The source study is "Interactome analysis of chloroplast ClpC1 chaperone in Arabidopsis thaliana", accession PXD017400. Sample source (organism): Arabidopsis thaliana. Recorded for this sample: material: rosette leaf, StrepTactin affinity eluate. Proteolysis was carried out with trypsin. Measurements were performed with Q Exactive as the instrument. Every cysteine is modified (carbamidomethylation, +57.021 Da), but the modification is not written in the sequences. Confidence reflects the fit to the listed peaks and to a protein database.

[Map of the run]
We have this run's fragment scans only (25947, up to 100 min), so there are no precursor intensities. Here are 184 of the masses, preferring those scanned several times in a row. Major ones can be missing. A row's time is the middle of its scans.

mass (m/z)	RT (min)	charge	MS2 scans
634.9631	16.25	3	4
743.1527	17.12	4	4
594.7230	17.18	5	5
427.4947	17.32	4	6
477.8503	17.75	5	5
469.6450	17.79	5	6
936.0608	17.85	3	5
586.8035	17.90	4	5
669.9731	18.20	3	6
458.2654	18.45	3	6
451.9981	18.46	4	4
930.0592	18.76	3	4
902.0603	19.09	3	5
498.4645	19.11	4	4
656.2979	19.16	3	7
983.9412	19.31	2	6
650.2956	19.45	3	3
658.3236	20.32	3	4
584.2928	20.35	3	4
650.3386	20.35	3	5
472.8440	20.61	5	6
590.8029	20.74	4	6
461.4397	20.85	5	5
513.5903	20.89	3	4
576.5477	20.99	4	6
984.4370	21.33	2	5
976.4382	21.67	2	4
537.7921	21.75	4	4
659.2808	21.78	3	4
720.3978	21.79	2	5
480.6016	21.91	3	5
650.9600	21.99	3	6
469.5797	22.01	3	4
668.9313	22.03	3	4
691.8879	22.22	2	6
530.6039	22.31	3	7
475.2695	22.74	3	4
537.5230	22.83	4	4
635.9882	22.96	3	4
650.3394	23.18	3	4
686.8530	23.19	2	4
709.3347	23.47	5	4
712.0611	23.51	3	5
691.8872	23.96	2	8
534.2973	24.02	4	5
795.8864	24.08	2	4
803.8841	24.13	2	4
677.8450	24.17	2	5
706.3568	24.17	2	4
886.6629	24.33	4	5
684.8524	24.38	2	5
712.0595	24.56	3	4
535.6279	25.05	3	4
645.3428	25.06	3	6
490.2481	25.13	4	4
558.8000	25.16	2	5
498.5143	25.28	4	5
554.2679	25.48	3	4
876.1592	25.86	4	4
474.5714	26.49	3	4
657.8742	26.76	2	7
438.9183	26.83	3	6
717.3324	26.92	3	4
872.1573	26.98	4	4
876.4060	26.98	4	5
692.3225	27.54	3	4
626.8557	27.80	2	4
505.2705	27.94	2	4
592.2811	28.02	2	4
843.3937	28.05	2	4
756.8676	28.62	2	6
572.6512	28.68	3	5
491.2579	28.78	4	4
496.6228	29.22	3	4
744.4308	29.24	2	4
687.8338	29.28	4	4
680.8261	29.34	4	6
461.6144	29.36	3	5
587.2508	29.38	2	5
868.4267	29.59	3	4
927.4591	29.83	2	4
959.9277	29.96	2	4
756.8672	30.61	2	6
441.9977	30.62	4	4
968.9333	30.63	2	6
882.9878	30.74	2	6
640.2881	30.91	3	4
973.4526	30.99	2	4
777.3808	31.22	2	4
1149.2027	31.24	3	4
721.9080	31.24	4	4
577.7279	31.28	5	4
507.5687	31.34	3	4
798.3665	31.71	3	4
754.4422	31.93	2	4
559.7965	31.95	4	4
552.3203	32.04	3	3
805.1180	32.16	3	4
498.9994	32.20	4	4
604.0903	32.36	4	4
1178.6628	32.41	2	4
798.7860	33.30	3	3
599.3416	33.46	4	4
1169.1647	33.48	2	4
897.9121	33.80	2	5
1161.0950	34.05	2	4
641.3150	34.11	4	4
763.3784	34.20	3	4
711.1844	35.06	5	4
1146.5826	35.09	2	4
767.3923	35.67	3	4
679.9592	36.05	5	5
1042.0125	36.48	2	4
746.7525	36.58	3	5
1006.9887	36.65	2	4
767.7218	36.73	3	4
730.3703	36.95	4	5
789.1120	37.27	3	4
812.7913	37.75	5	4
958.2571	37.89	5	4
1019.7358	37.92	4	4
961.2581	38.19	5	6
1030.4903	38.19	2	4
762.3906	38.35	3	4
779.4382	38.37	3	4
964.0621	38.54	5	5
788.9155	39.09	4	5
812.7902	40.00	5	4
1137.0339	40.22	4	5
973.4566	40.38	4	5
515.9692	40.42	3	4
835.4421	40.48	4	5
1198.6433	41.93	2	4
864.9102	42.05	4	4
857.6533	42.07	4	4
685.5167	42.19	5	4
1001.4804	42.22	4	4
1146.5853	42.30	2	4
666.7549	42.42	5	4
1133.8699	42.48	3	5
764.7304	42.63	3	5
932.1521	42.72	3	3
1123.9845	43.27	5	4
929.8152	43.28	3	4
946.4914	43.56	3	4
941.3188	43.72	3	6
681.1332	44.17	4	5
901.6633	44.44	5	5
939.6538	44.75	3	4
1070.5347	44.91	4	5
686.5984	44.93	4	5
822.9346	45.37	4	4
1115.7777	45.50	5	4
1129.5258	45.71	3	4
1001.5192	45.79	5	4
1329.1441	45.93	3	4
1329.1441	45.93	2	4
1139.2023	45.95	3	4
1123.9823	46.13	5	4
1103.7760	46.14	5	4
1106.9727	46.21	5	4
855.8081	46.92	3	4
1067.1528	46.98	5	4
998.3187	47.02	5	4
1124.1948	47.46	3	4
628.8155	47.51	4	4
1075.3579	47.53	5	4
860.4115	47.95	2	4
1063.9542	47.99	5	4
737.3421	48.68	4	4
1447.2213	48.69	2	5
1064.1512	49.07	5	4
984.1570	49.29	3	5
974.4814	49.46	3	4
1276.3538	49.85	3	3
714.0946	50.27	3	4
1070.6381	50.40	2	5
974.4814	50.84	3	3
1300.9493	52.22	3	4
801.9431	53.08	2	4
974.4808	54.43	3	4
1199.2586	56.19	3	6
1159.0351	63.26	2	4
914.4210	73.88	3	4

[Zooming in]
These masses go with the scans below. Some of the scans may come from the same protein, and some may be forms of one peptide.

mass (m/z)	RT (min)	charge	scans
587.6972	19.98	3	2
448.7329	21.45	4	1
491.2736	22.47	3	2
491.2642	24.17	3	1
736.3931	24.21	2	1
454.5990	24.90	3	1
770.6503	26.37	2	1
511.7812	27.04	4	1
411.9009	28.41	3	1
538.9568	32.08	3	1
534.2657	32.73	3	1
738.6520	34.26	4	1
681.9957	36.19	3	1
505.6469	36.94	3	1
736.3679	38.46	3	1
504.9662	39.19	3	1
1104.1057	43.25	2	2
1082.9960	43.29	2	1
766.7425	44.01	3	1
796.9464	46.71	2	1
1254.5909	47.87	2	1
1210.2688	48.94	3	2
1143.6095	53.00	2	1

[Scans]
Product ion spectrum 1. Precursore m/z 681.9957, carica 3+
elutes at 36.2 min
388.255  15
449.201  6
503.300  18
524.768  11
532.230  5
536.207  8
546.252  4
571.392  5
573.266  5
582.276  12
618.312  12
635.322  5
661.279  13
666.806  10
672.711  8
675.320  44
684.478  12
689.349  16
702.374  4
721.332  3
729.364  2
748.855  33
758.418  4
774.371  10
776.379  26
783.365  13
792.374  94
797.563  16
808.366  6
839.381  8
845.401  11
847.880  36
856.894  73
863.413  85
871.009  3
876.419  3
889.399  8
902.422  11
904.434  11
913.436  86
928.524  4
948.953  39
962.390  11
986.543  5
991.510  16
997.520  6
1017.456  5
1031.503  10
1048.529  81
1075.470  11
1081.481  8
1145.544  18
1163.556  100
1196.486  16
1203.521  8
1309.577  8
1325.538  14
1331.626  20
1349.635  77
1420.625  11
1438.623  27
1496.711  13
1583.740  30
Best hit: FALESFWDGKSSADDLQK
Confidence: very strong, 99%
Marked peaks: y3 at 388.255; y5 at 618.312; y6 at 689.349; y7 at 776.379; y8 at 863.413; y9 at 991.510; y10 at 1048.529; y10++ at 524.768; y11 at 1163.556; y11++ at 582.276; y12 at 1349.635; y12++ at 675.320; y13 at 1496.711; y13++ at 748.855; y14 at 1583.740; y14++ at 792.374; y15++ at 856.894; y16++ at 913.436; y17++ at 948.953; y8-H2O at 845.401; y10-NH3 at 1031.503; y11-H2O at 1145.544; y12-H2O at 1331.626; y12-NH3++ at 666.806; y14-H2O++ at 783.365; y15-H2O++ at 847.880; y16-H2O++ at 904.434

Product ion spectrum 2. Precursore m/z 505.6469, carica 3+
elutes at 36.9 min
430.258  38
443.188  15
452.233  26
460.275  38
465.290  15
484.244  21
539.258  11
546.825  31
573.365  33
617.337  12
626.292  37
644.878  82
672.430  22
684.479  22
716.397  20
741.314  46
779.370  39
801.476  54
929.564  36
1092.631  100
Best hit: ILPVYKEVIAELK
Confidence: very strong, 99%
Marked peaks: y4 at 460.275; y5 at 573.365; y6 at 672.430; y7 at 801.476; y8 at 929.564; y8++ at 465.290; y9 at 1092.631; y9++ at 546.825; y11++ at 644.878; y11+++ at 430.258; internal PVYKEV at 716.397

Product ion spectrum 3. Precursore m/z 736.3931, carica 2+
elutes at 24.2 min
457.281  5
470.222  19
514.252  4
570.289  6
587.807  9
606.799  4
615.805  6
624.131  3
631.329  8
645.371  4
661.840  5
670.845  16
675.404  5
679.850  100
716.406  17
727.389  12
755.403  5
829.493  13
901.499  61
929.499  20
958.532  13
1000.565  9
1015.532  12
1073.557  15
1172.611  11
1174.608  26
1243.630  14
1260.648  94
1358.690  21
Best hit: IPSTDEIADRINK
Confidence: very strong, 99%
Marked peaks: y5 at 645.371; y6 at 716.406; y7 at 829.493; y8 at 958.532; y9 at 1073.557; y10 at 1174.608; y10++ at 587.807; y11++ at 631.329; y12 at 1358.690; y12++ at 679.850; b5 at 514.252; y11-H2O at 1243.630; y12-H2O++ at 670.845; precursor-H2O++ at 727.389

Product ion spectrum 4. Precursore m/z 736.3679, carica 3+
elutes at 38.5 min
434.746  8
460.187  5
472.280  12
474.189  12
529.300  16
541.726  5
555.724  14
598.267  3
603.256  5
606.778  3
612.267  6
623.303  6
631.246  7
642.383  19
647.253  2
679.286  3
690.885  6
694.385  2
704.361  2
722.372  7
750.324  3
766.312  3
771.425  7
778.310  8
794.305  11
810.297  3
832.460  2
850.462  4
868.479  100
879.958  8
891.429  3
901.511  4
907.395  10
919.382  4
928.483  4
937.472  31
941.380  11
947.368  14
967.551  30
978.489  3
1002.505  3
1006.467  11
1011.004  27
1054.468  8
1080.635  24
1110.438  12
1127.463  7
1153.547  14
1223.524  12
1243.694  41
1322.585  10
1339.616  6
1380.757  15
Best hit: WFDTNYHYIVPELGPEVK
Confidence: very strong, 99%
Marked peaks: y4 at 472.280; y5 at 529.300; y6 at 642.383; y7 at 771.425; y8 at 868.479; y8++ at 434.746; y9 at 967.551; y10 at 1080.635; y11 at 1243.694; y12 at 1380.757; y12++ at 690.885; y15++ at 879.958; y16++ at 937.472; y17++ at 1011.004; b8 at 1127.463; b10 at 1339.616; y8-H2O at 850.462; y17-NH3++ at 1002.505; b5-NH3 at 647.253; b7-NH3 at 947.368; b7-NH3++ at 474.189; b8-NH3 at 1110.438; b8-NH3++ at 555.724; b9-NH3 at 1223.524; b9-NH3++ at 612.267; b10-NH3 at 1322.585; internal PELGPE at 623.303

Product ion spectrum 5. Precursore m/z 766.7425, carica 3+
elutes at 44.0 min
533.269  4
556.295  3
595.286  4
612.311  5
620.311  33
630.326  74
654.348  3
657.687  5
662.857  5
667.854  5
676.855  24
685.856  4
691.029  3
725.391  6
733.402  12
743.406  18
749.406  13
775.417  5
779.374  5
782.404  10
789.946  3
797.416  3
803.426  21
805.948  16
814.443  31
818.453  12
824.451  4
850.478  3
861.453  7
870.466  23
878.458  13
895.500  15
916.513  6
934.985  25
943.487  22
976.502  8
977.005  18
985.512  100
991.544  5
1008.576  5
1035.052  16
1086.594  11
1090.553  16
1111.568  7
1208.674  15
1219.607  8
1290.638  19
Best hit: GILQQNQIIAEFEALPEQTR
Confidence: very strong, 99%
Marked peaks: y4 at 533.269; y5 at 630.326; y6 at 743.406; y7 at 814.443; y8 at 943.487; y9 at 1090.553; y10 at 1219.607; y11 at 1290.638; b6 at 654.348; b8 at 895.500; b9 at 1008.576; b11 at 1208.674; y5-H2O at 612.311; y6-H2O at 725.391; y7-NH3 at 797.416; y16-H2O++ at 934.985

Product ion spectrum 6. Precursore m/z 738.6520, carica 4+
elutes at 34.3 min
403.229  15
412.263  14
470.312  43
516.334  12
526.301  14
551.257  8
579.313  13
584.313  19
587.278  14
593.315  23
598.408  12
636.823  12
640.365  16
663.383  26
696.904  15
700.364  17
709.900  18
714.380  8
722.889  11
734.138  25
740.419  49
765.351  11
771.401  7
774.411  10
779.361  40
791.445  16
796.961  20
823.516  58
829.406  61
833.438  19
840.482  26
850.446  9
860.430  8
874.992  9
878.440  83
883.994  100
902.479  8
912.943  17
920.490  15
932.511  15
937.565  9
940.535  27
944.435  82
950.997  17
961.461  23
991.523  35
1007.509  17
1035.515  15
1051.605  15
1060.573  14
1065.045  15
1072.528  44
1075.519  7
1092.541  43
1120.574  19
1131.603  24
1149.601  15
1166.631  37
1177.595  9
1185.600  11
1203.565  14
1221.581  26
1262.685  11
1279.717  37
Best hit: DTRVDLEDKISSLSILDNNPQKPVVR
Confidence: very strong, 99%
Marked peaks: y4 at 470.312; y5 at 598.408; y7 at 823.516; y7++ at 412.263; y8 at 937.565; y9 at 1051.605; y9++ at 526.301; y10 at 1166.631; y11 at 1279.717; y11++ at 640.365; y12++ at 696.904; y13++ at 740.419; y14++ at 796.961; y15++ at 840.482; y16++ at 883.994; y17++ at 940.535; y25++++ at 709.900; b5 at 587.278; b6 at 700.364; b7 at 829.406; b8 at 944.435; b9 at 1072.528; b10 at 1185.600; b10++ at 593.315; b11++ at 636.823; b17++ at 950.997; b19++ at 1065.045; b21++ at 1177.595; y10-NH3 at 1149.601; y11-NH3 at 1262.685; y16-H2O++ at 874.992; b10-H2O++ at 584.313; b14-H2O++ at 771.401

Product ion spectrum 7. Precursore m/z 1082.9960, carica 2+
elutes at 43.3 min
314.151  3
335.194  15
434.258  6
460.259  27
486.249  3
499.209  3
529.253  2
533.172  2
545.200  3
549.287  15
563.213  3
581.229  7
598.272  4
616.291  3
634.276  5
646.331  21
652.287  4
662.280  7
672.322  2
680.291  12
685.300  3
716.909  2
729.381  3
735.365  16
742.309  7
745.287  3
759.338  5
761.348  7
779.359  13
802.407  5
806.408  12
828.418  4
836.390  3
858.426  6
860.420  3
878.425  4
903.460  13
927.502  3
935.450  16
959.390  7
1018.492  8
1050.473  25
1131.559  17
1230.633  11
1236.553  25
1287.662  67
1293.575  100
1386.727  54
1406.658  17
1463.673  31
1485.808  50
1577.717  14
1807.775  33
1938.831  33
Best hit: LLMDDNGLGWDEAWDVTSK
Confidence: very strong, 99%
Marked peaks: y3 at 335.194; y4 at 434.258; y5 at 549.287; y6 at 735.365; y7 at 806.408; y8 at 935.450; y9 at 1050.473; y10 at 1236.553; y11 at 1293.575; y12 at 1406.658; y13 at 1463.673; y14 at 1577.717; y16 at 1807.775; y17 at 1938.831; b7 at 759.338; b7-NH3 at 742.309

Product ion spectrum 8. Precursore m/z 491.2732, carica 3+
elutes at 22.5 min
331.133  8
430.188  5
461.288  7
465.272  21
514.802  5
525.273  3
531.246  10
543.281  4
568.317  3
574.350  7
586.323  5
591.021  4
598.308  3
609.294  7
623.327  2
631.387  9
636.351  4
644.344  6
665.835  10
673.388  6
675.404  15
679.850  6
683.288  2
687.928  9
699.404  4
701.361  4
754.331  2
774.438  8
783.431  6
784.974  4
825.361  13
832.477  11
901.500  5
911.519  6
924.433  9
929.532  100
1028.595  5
Best hit: ALTEQPMLSGRLR
Confidence: strong, 85%
Marked peaks: y7 at 832.477; y8 at 929.532; y8++ at 465.272; y11++ at 644.344; b5 at 543.281; y8-H2O at 911.519; b5-H2O at 525.273; b7-NH3 at 754.331

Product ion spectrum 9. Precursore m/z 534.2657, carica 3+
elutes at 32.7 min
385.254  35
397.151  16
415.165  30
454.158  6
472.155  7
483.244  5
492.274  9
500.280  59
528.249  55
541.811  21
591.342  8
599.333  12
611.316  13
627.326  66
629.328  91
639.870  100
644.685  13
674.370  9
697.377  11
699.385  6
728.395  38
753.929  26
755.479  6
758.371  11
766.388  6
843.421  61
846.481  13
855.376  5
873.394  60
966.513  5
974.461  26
Best hit: HNYLVMDVEDIPR
Confidence: very strong, 99%
Marked peaks: y3 at 385.254; y4 at 500.280; y5 at 629.328; y6 at 728.395; y7 at 843.421; y8 at 974.461; b3 at 415.165; b4 at 528.249; b5 at 627.326; b6 at 758.371; b7 at 873.394; y5-H2O at 611.316; b7-H2O at 855.376; a5 at 599.333

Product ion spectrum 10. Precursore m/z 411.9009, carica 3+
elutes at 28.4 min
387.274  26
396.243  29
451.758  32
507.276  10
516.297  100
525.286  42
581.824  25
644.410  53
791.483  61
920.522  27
Best hit: ALEEFKELVR
Confidence: very strong, 99%
Marked peaks: y3 at 387.274; y5 at 644.410; y6 at 791.483; y6++ at 396.243; y7 at 920.522; y8++ at 525.286; y9++ at 581.824; y7-H2O++ at 451.758

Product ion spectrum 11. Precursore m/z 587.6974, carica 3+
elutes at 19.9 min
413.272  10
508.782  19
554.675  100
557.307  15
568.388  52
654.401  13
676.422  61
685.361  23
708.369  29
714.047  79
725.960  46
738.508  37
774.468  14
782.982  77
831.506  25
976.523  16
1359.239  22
Best hit: VPNVTDVGLKPRPIKK
Confidence: strong, 90%
Marked peaks: y10++ at 568.388; y12++ at 676.422; y13++ at 725.960; y14++ at 782.982; y15++ at 831.506; y15+++ at 554.675; y14-NH3++ at 774.468

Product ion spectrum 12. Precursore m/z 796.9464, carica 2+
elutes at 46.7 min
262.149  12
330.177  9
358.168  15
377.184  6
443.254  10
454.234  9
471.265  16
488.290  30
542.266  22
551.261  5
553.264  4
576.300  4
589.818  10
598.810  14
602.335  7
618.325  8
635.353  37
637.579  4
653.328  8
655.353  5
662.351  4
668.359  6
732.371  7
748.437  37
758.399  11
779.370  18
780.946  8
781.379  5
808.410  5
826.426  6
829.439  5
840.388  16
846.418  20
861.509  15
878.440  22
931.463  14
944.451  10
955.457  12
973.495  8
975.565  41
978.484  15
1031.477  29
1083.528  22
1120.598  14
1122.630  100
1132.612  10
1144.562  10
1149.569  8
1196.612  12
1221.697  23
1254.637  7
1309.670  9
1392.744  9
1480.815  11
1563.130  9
Best hit: LSGNVFNILFNLNK
Confidence: very strong, 99%
Marked peaks: y4 at 488.290; y5 at 635.353; y6 at 748.437; y7 at 861.509; y8 at 975.565; y9 at 1122.630; y10 at 1221.697; y12 at 1392.744; b5 at 471.265; b6 at 618.325; b7 at 732.371; b5-NH3 at 454.234

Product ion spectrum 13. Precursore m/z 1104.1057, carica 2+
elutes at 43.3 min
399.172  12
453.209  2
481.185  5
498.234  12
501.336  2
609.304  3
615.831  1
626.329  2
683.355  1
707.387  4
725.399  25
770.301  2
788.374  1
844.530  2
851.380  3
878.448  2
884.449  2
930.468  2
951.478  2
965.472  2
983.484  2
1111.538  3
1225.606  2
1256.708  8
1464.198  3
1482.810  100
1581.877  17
Best hit: FVLEHVEEKNVEPLLEGLL
Confidence: weak, 60%
Marked peaks: y13 at 1482.810; y14 at 1581.877; b5 at 626.329; b6 at 725.399; b8 at 983.484; b6-H2O at 707.387; b8-H2O at 965.472

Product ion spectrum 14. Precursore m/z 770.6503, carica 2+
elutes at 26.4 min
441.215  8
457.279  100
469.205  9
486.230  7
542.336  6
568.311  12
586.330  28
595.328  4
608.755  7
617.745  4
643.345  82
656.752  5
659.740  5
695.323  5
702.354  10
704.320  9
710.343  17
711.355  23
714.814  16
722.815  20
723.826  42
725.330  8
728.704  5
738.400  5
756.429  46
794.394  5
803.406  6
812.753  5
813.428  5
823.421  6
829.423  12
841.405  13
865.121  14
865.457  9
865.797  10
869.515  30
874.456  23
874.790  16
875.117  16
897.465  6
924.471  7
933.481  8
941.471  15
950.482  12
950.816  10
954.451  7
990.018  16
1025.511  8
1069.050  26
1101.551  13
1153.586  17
Best hit: unknown

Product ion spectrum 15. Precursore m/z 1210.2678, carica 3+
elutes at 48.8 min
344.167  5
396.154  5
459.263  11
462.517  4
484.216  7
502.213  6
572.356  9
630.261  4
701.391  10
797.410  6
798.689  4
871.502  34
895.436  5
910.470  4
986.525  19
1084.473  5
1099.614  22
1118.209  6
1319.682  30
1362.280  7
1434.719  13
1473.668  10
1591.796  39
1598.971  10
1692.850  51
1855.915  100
Best hit: unassigned

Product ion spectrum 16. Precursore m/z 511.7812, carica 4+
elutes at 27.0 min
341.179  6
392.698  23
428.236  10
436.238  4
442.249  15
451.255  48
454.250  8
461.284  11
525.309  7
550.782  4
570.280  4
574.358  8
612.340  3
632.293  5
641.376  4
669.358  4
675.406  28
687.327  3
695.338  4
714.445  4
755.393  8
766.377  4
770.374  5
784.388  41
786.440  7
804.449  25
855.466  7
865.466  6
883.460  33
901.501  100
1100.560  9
Best hit: unassigned

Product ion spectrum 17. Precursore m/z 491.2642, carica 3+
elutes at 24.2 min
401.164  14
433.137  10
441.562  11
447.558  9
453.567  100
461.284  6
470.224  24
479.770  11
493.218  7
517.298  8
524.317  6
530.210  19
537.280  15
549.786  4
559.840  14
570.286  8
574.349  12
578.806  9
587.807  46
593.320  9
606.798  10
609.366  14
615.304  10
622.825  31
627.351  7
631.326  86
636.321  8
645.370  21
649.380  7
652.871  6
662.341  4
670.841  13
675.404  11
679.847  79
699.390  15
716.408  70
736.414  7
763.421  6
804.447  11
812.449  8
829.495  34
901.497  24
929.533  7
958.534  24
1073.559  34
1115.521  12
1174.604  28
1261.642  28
Same neutral mass as scan 3, in a different charge state and at about the same time. Shared peaks include scan 3's y6, y7, y8, y9, y10, y10++, y11++ and y12++.
Best hit: IPSTDEIADRINK
Confidence: very strong, 99%
Marked peaks: y5 at 645.370; y6 at 716.408; y7 at 829.495; y8 at 958.534; y8++ at 479.770; y9 at 1073.559; y9++ at 537.280; y10 at 1174.604; y10++ at 587.807; y11 at 1261.642; y11++ at 631.326; y12++ at 679.847; y12+++ at 453.567; y5-H2O at 627.351; y6-NH3 at 699.390; y10-H2O++ at 578.806; y12-H2O++ at 670.841; internal PSTDE at 530.210

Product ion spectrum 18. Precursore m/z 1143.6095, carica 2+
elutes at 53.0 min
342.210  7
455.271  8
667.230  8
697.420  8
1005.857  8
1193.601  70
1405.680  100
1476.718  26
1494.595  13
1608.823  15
Best hit: LLLDLLEAPDPCTLETFLGR
Confidence: weak, 60%
Marked peaks: y10 at 1193.601; y12 at 1405.680; y13 at 1476.718

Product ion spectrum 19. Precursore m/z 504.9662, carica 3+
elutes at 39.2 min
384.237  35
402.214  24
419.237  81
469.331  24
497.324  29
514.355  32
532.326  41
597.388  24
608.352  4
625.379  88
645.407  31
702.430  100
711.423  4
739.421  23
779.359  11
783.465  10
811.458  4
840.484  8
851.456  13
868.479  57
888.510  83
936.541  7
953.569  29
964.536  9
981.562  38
Best hit: RLNLQWGLIPFR
Confidence: very strong, 99%
Marked peaks: y3 at 419.237; y4 at 532.326; y5 at 645.407; y6 at 702.430; y7 at 888.510; b3 at 384.237; b4 at 497.324; b5 at 625.379; b6 at 811.458; b7 at 868.479; b8 at 981.562; y3-NH3 at 402.214; b5-NH3 at 608.352; b7-NH3 at 851.456; b8-NH3 at 964.536; a5 at 597.388; a6 at 783.465; a7 at 840.484; a8 at 953.569

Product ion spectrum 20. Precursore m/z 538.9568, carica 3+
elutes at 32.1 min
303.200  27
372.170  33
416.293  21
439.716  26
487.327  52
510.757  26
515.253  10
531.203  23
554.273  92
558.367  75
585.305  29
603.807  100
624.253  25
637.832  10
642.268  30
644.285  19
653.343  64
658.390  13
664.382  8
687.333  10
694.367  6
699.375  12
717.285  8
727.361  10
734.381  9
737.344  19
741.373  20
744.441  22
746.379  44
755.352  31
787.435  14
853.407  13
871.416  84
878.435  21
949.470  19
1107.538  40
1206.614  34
Best hit: GGLLKDDGDWAAIGVK
Confidence: very strong, 99%
Marked peaks: y3 at 303.200; y4 at 416.293; y5 at 487.327; y6 at 558.367; y7 at 744.441; y12++ at 637.832; y13++ at 694.367; b7 at 699.375; b9 at 871.416; b9-H2O at 853.407

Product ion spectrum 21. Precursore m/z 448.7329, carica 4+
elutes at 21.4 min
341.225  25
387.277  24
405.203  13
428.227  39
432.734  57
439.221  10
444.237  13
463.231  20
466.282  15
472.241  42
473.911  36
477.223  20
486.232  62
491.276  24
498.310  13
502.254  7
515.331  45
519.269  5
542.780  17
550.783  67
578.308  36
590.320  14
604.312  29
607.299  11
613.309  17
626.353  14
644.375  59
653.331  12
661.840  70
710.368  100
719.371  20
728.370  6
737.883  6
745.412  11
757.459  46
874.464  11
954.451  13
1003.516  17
Best hit: M[+15.9949]PKPPEDSHLEQIVR
Confidence: very strong, 99%
Marked peaks: y3 at 387.277; y4 at 515.331; y5 at 644.375; y6 at 757.459; y8++ at 491.276; y10++ at 613.309; y11++ at 661.840; y12++ at 710.368; y12+++ at 473.911; y4-NH3 at 498.310; y10-H2O++ at 604.312; y11-NH3++ at 653.331; precursor-CH4SO++++ at 432.734; precursor-H2O++++ at 444.237

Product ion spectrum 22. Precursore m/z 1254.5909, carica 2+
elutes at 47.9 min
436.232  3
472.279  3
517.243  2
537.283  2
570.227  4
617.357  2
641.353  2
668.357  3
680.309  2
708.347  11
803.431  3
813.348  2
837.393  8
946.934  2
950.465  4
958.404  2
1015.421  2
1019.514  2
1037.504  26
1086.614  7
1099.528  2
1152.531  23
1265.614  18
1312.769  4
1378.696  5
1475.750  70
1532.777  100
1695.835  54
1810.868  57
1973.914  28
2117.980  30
Best hit: SGVFGSYDYGPLLDSLEGNTGFGR
Confidence: very strong, 99%
Marked peaks: y4 at 436.232; y5 at 537.283; y7 at 708.347; y8 at 837.393; y9 at 950.465; y10 at 1037.504; y11 at 1152.531; y12 at 1265.614; y13 at 1378.696; y14 at 1475.750; y15 at 1532.777; y16 at 1695.835; y17 at 1810.868; y18 at 1973.914; y20 at 2117.980; b8 at 813.348; b6-H2O at 517.243; b7-H2O at 680.309; b9-H2O at 958.404; b10-H2O at 1015.421

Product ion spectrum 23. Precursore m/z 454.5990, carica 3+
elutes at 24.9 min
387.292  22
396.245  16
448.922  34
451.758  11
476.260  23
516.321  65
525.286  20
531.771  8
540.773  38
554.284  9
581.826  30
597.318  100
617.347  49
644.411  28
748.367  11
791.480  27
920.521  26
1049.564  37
Relative to scan 10, the neutral mass is about 128.09 Da heavier. Shared peaks include that scan's y5, y6, y6++, y7, y8++ and y9++.
Best hit: KALEEFKELVR
Confidence: very strong, 99%
Marked peaks: y4 at 516.321; y5 at 644.411; y6 at 791.480; y6++ at 396.245; y7 at 920.521; y8 at 1049.564; y8++ at 525.286; y9++ at 581.826; y10++ at 617.347; y7-H2O++ at 451.758; b5-NH3 at 554.284; precursor-NH3+++ at 448.922

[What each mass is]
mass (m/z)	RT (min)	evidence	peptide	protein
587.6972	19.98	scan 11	VPNVTDVGLKPRPIKK	AIM1
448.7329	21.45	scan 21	M[+15.9949]PKPPEDSHLEQIVR	ALS
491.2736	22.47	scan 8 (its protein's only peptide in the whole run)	ALTEQPMLSGRLR	At5g02890 (Q9LYZ6) (rests on one peptide)
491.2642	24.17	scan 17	IPSTDEIADRINK	MS2
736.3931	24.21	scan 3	IPSTDEIADRINK	MS2
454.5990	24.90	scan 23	KALEEFKELVR	PATL1
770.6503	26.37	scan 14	not assigned	-
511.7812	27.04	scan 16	not assigned	-
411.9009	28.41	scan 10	ALEEFKELVR	PATL1
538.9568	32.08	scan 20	GGLLKDDGDWAAIGVK	UBP6
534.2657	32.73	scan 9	HNYLVMDVEDIPR	ALS
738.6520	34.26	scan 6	DTRVDLEDKISSLSILDNNPQKPVVR	PHS2
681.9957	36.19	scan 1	FALESFWDGKSSADDLQK	MS2
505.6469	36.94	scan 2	ILPVYKEVIAELK	MS2
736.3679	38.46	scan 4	WFDTNYHYIVPELGPEVK	MS2
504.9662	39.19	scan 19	RLNLQWGLIPFR	PKP1
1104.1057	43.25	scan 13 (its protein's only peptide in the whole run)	FVLEHVEEKNVEPLLEGLL (uncertain)	GWD1, if the peptide is right (rests on one peptide)
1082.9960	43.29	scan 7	LLMDDNGLGWDEAWDVTSK	PHS2
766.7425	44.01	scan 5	GILQQNQIIAEFEALPEQTR	SUS1
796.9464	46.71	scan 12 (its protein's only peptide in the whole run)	LSGNVFNILFNLNK	B''BETA (or a close relative) (rests on one peptide)
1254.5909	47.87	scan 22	SGVFGSYDYGPLLDSLEGNTGFGR	PHS2
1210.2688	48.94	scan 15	not assigned	-
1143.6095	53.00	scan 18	LLLDLLEAPDPCTLETFLGR (uncertain)	SUS1, if the peptide is right

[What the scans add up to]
- Scans 1, 2, 3, 4 and 17: 4 peptides of 5-methyltetrahydropteroyltriglutamate--homocysteine methyltransferase 2 (MS2, Q9SRV5). These scans cover residues 19-36, 112-129, 184-196 and 705-717 of its 765 residues.
- Scans 6, 7 and 22: 3 peptides of Alpha-glucan phosphorylase 2, cytosolic (PHS2, Q9SD76). These scans cover residues 354-372, 418-443 and 752-775 of its 841 residues.
- Scans 9 and 21: 2 peptides of Acetolactate synthase, chloroplastic (ALS, P17597). These scans cover residues 221-233 and 280-294 of its 670 residues.
- Scans 10 and 23: 2 peptides of Patellin-1 (PATL1, Q56WK6). These scans cover residues 95-105 of its 573 residues.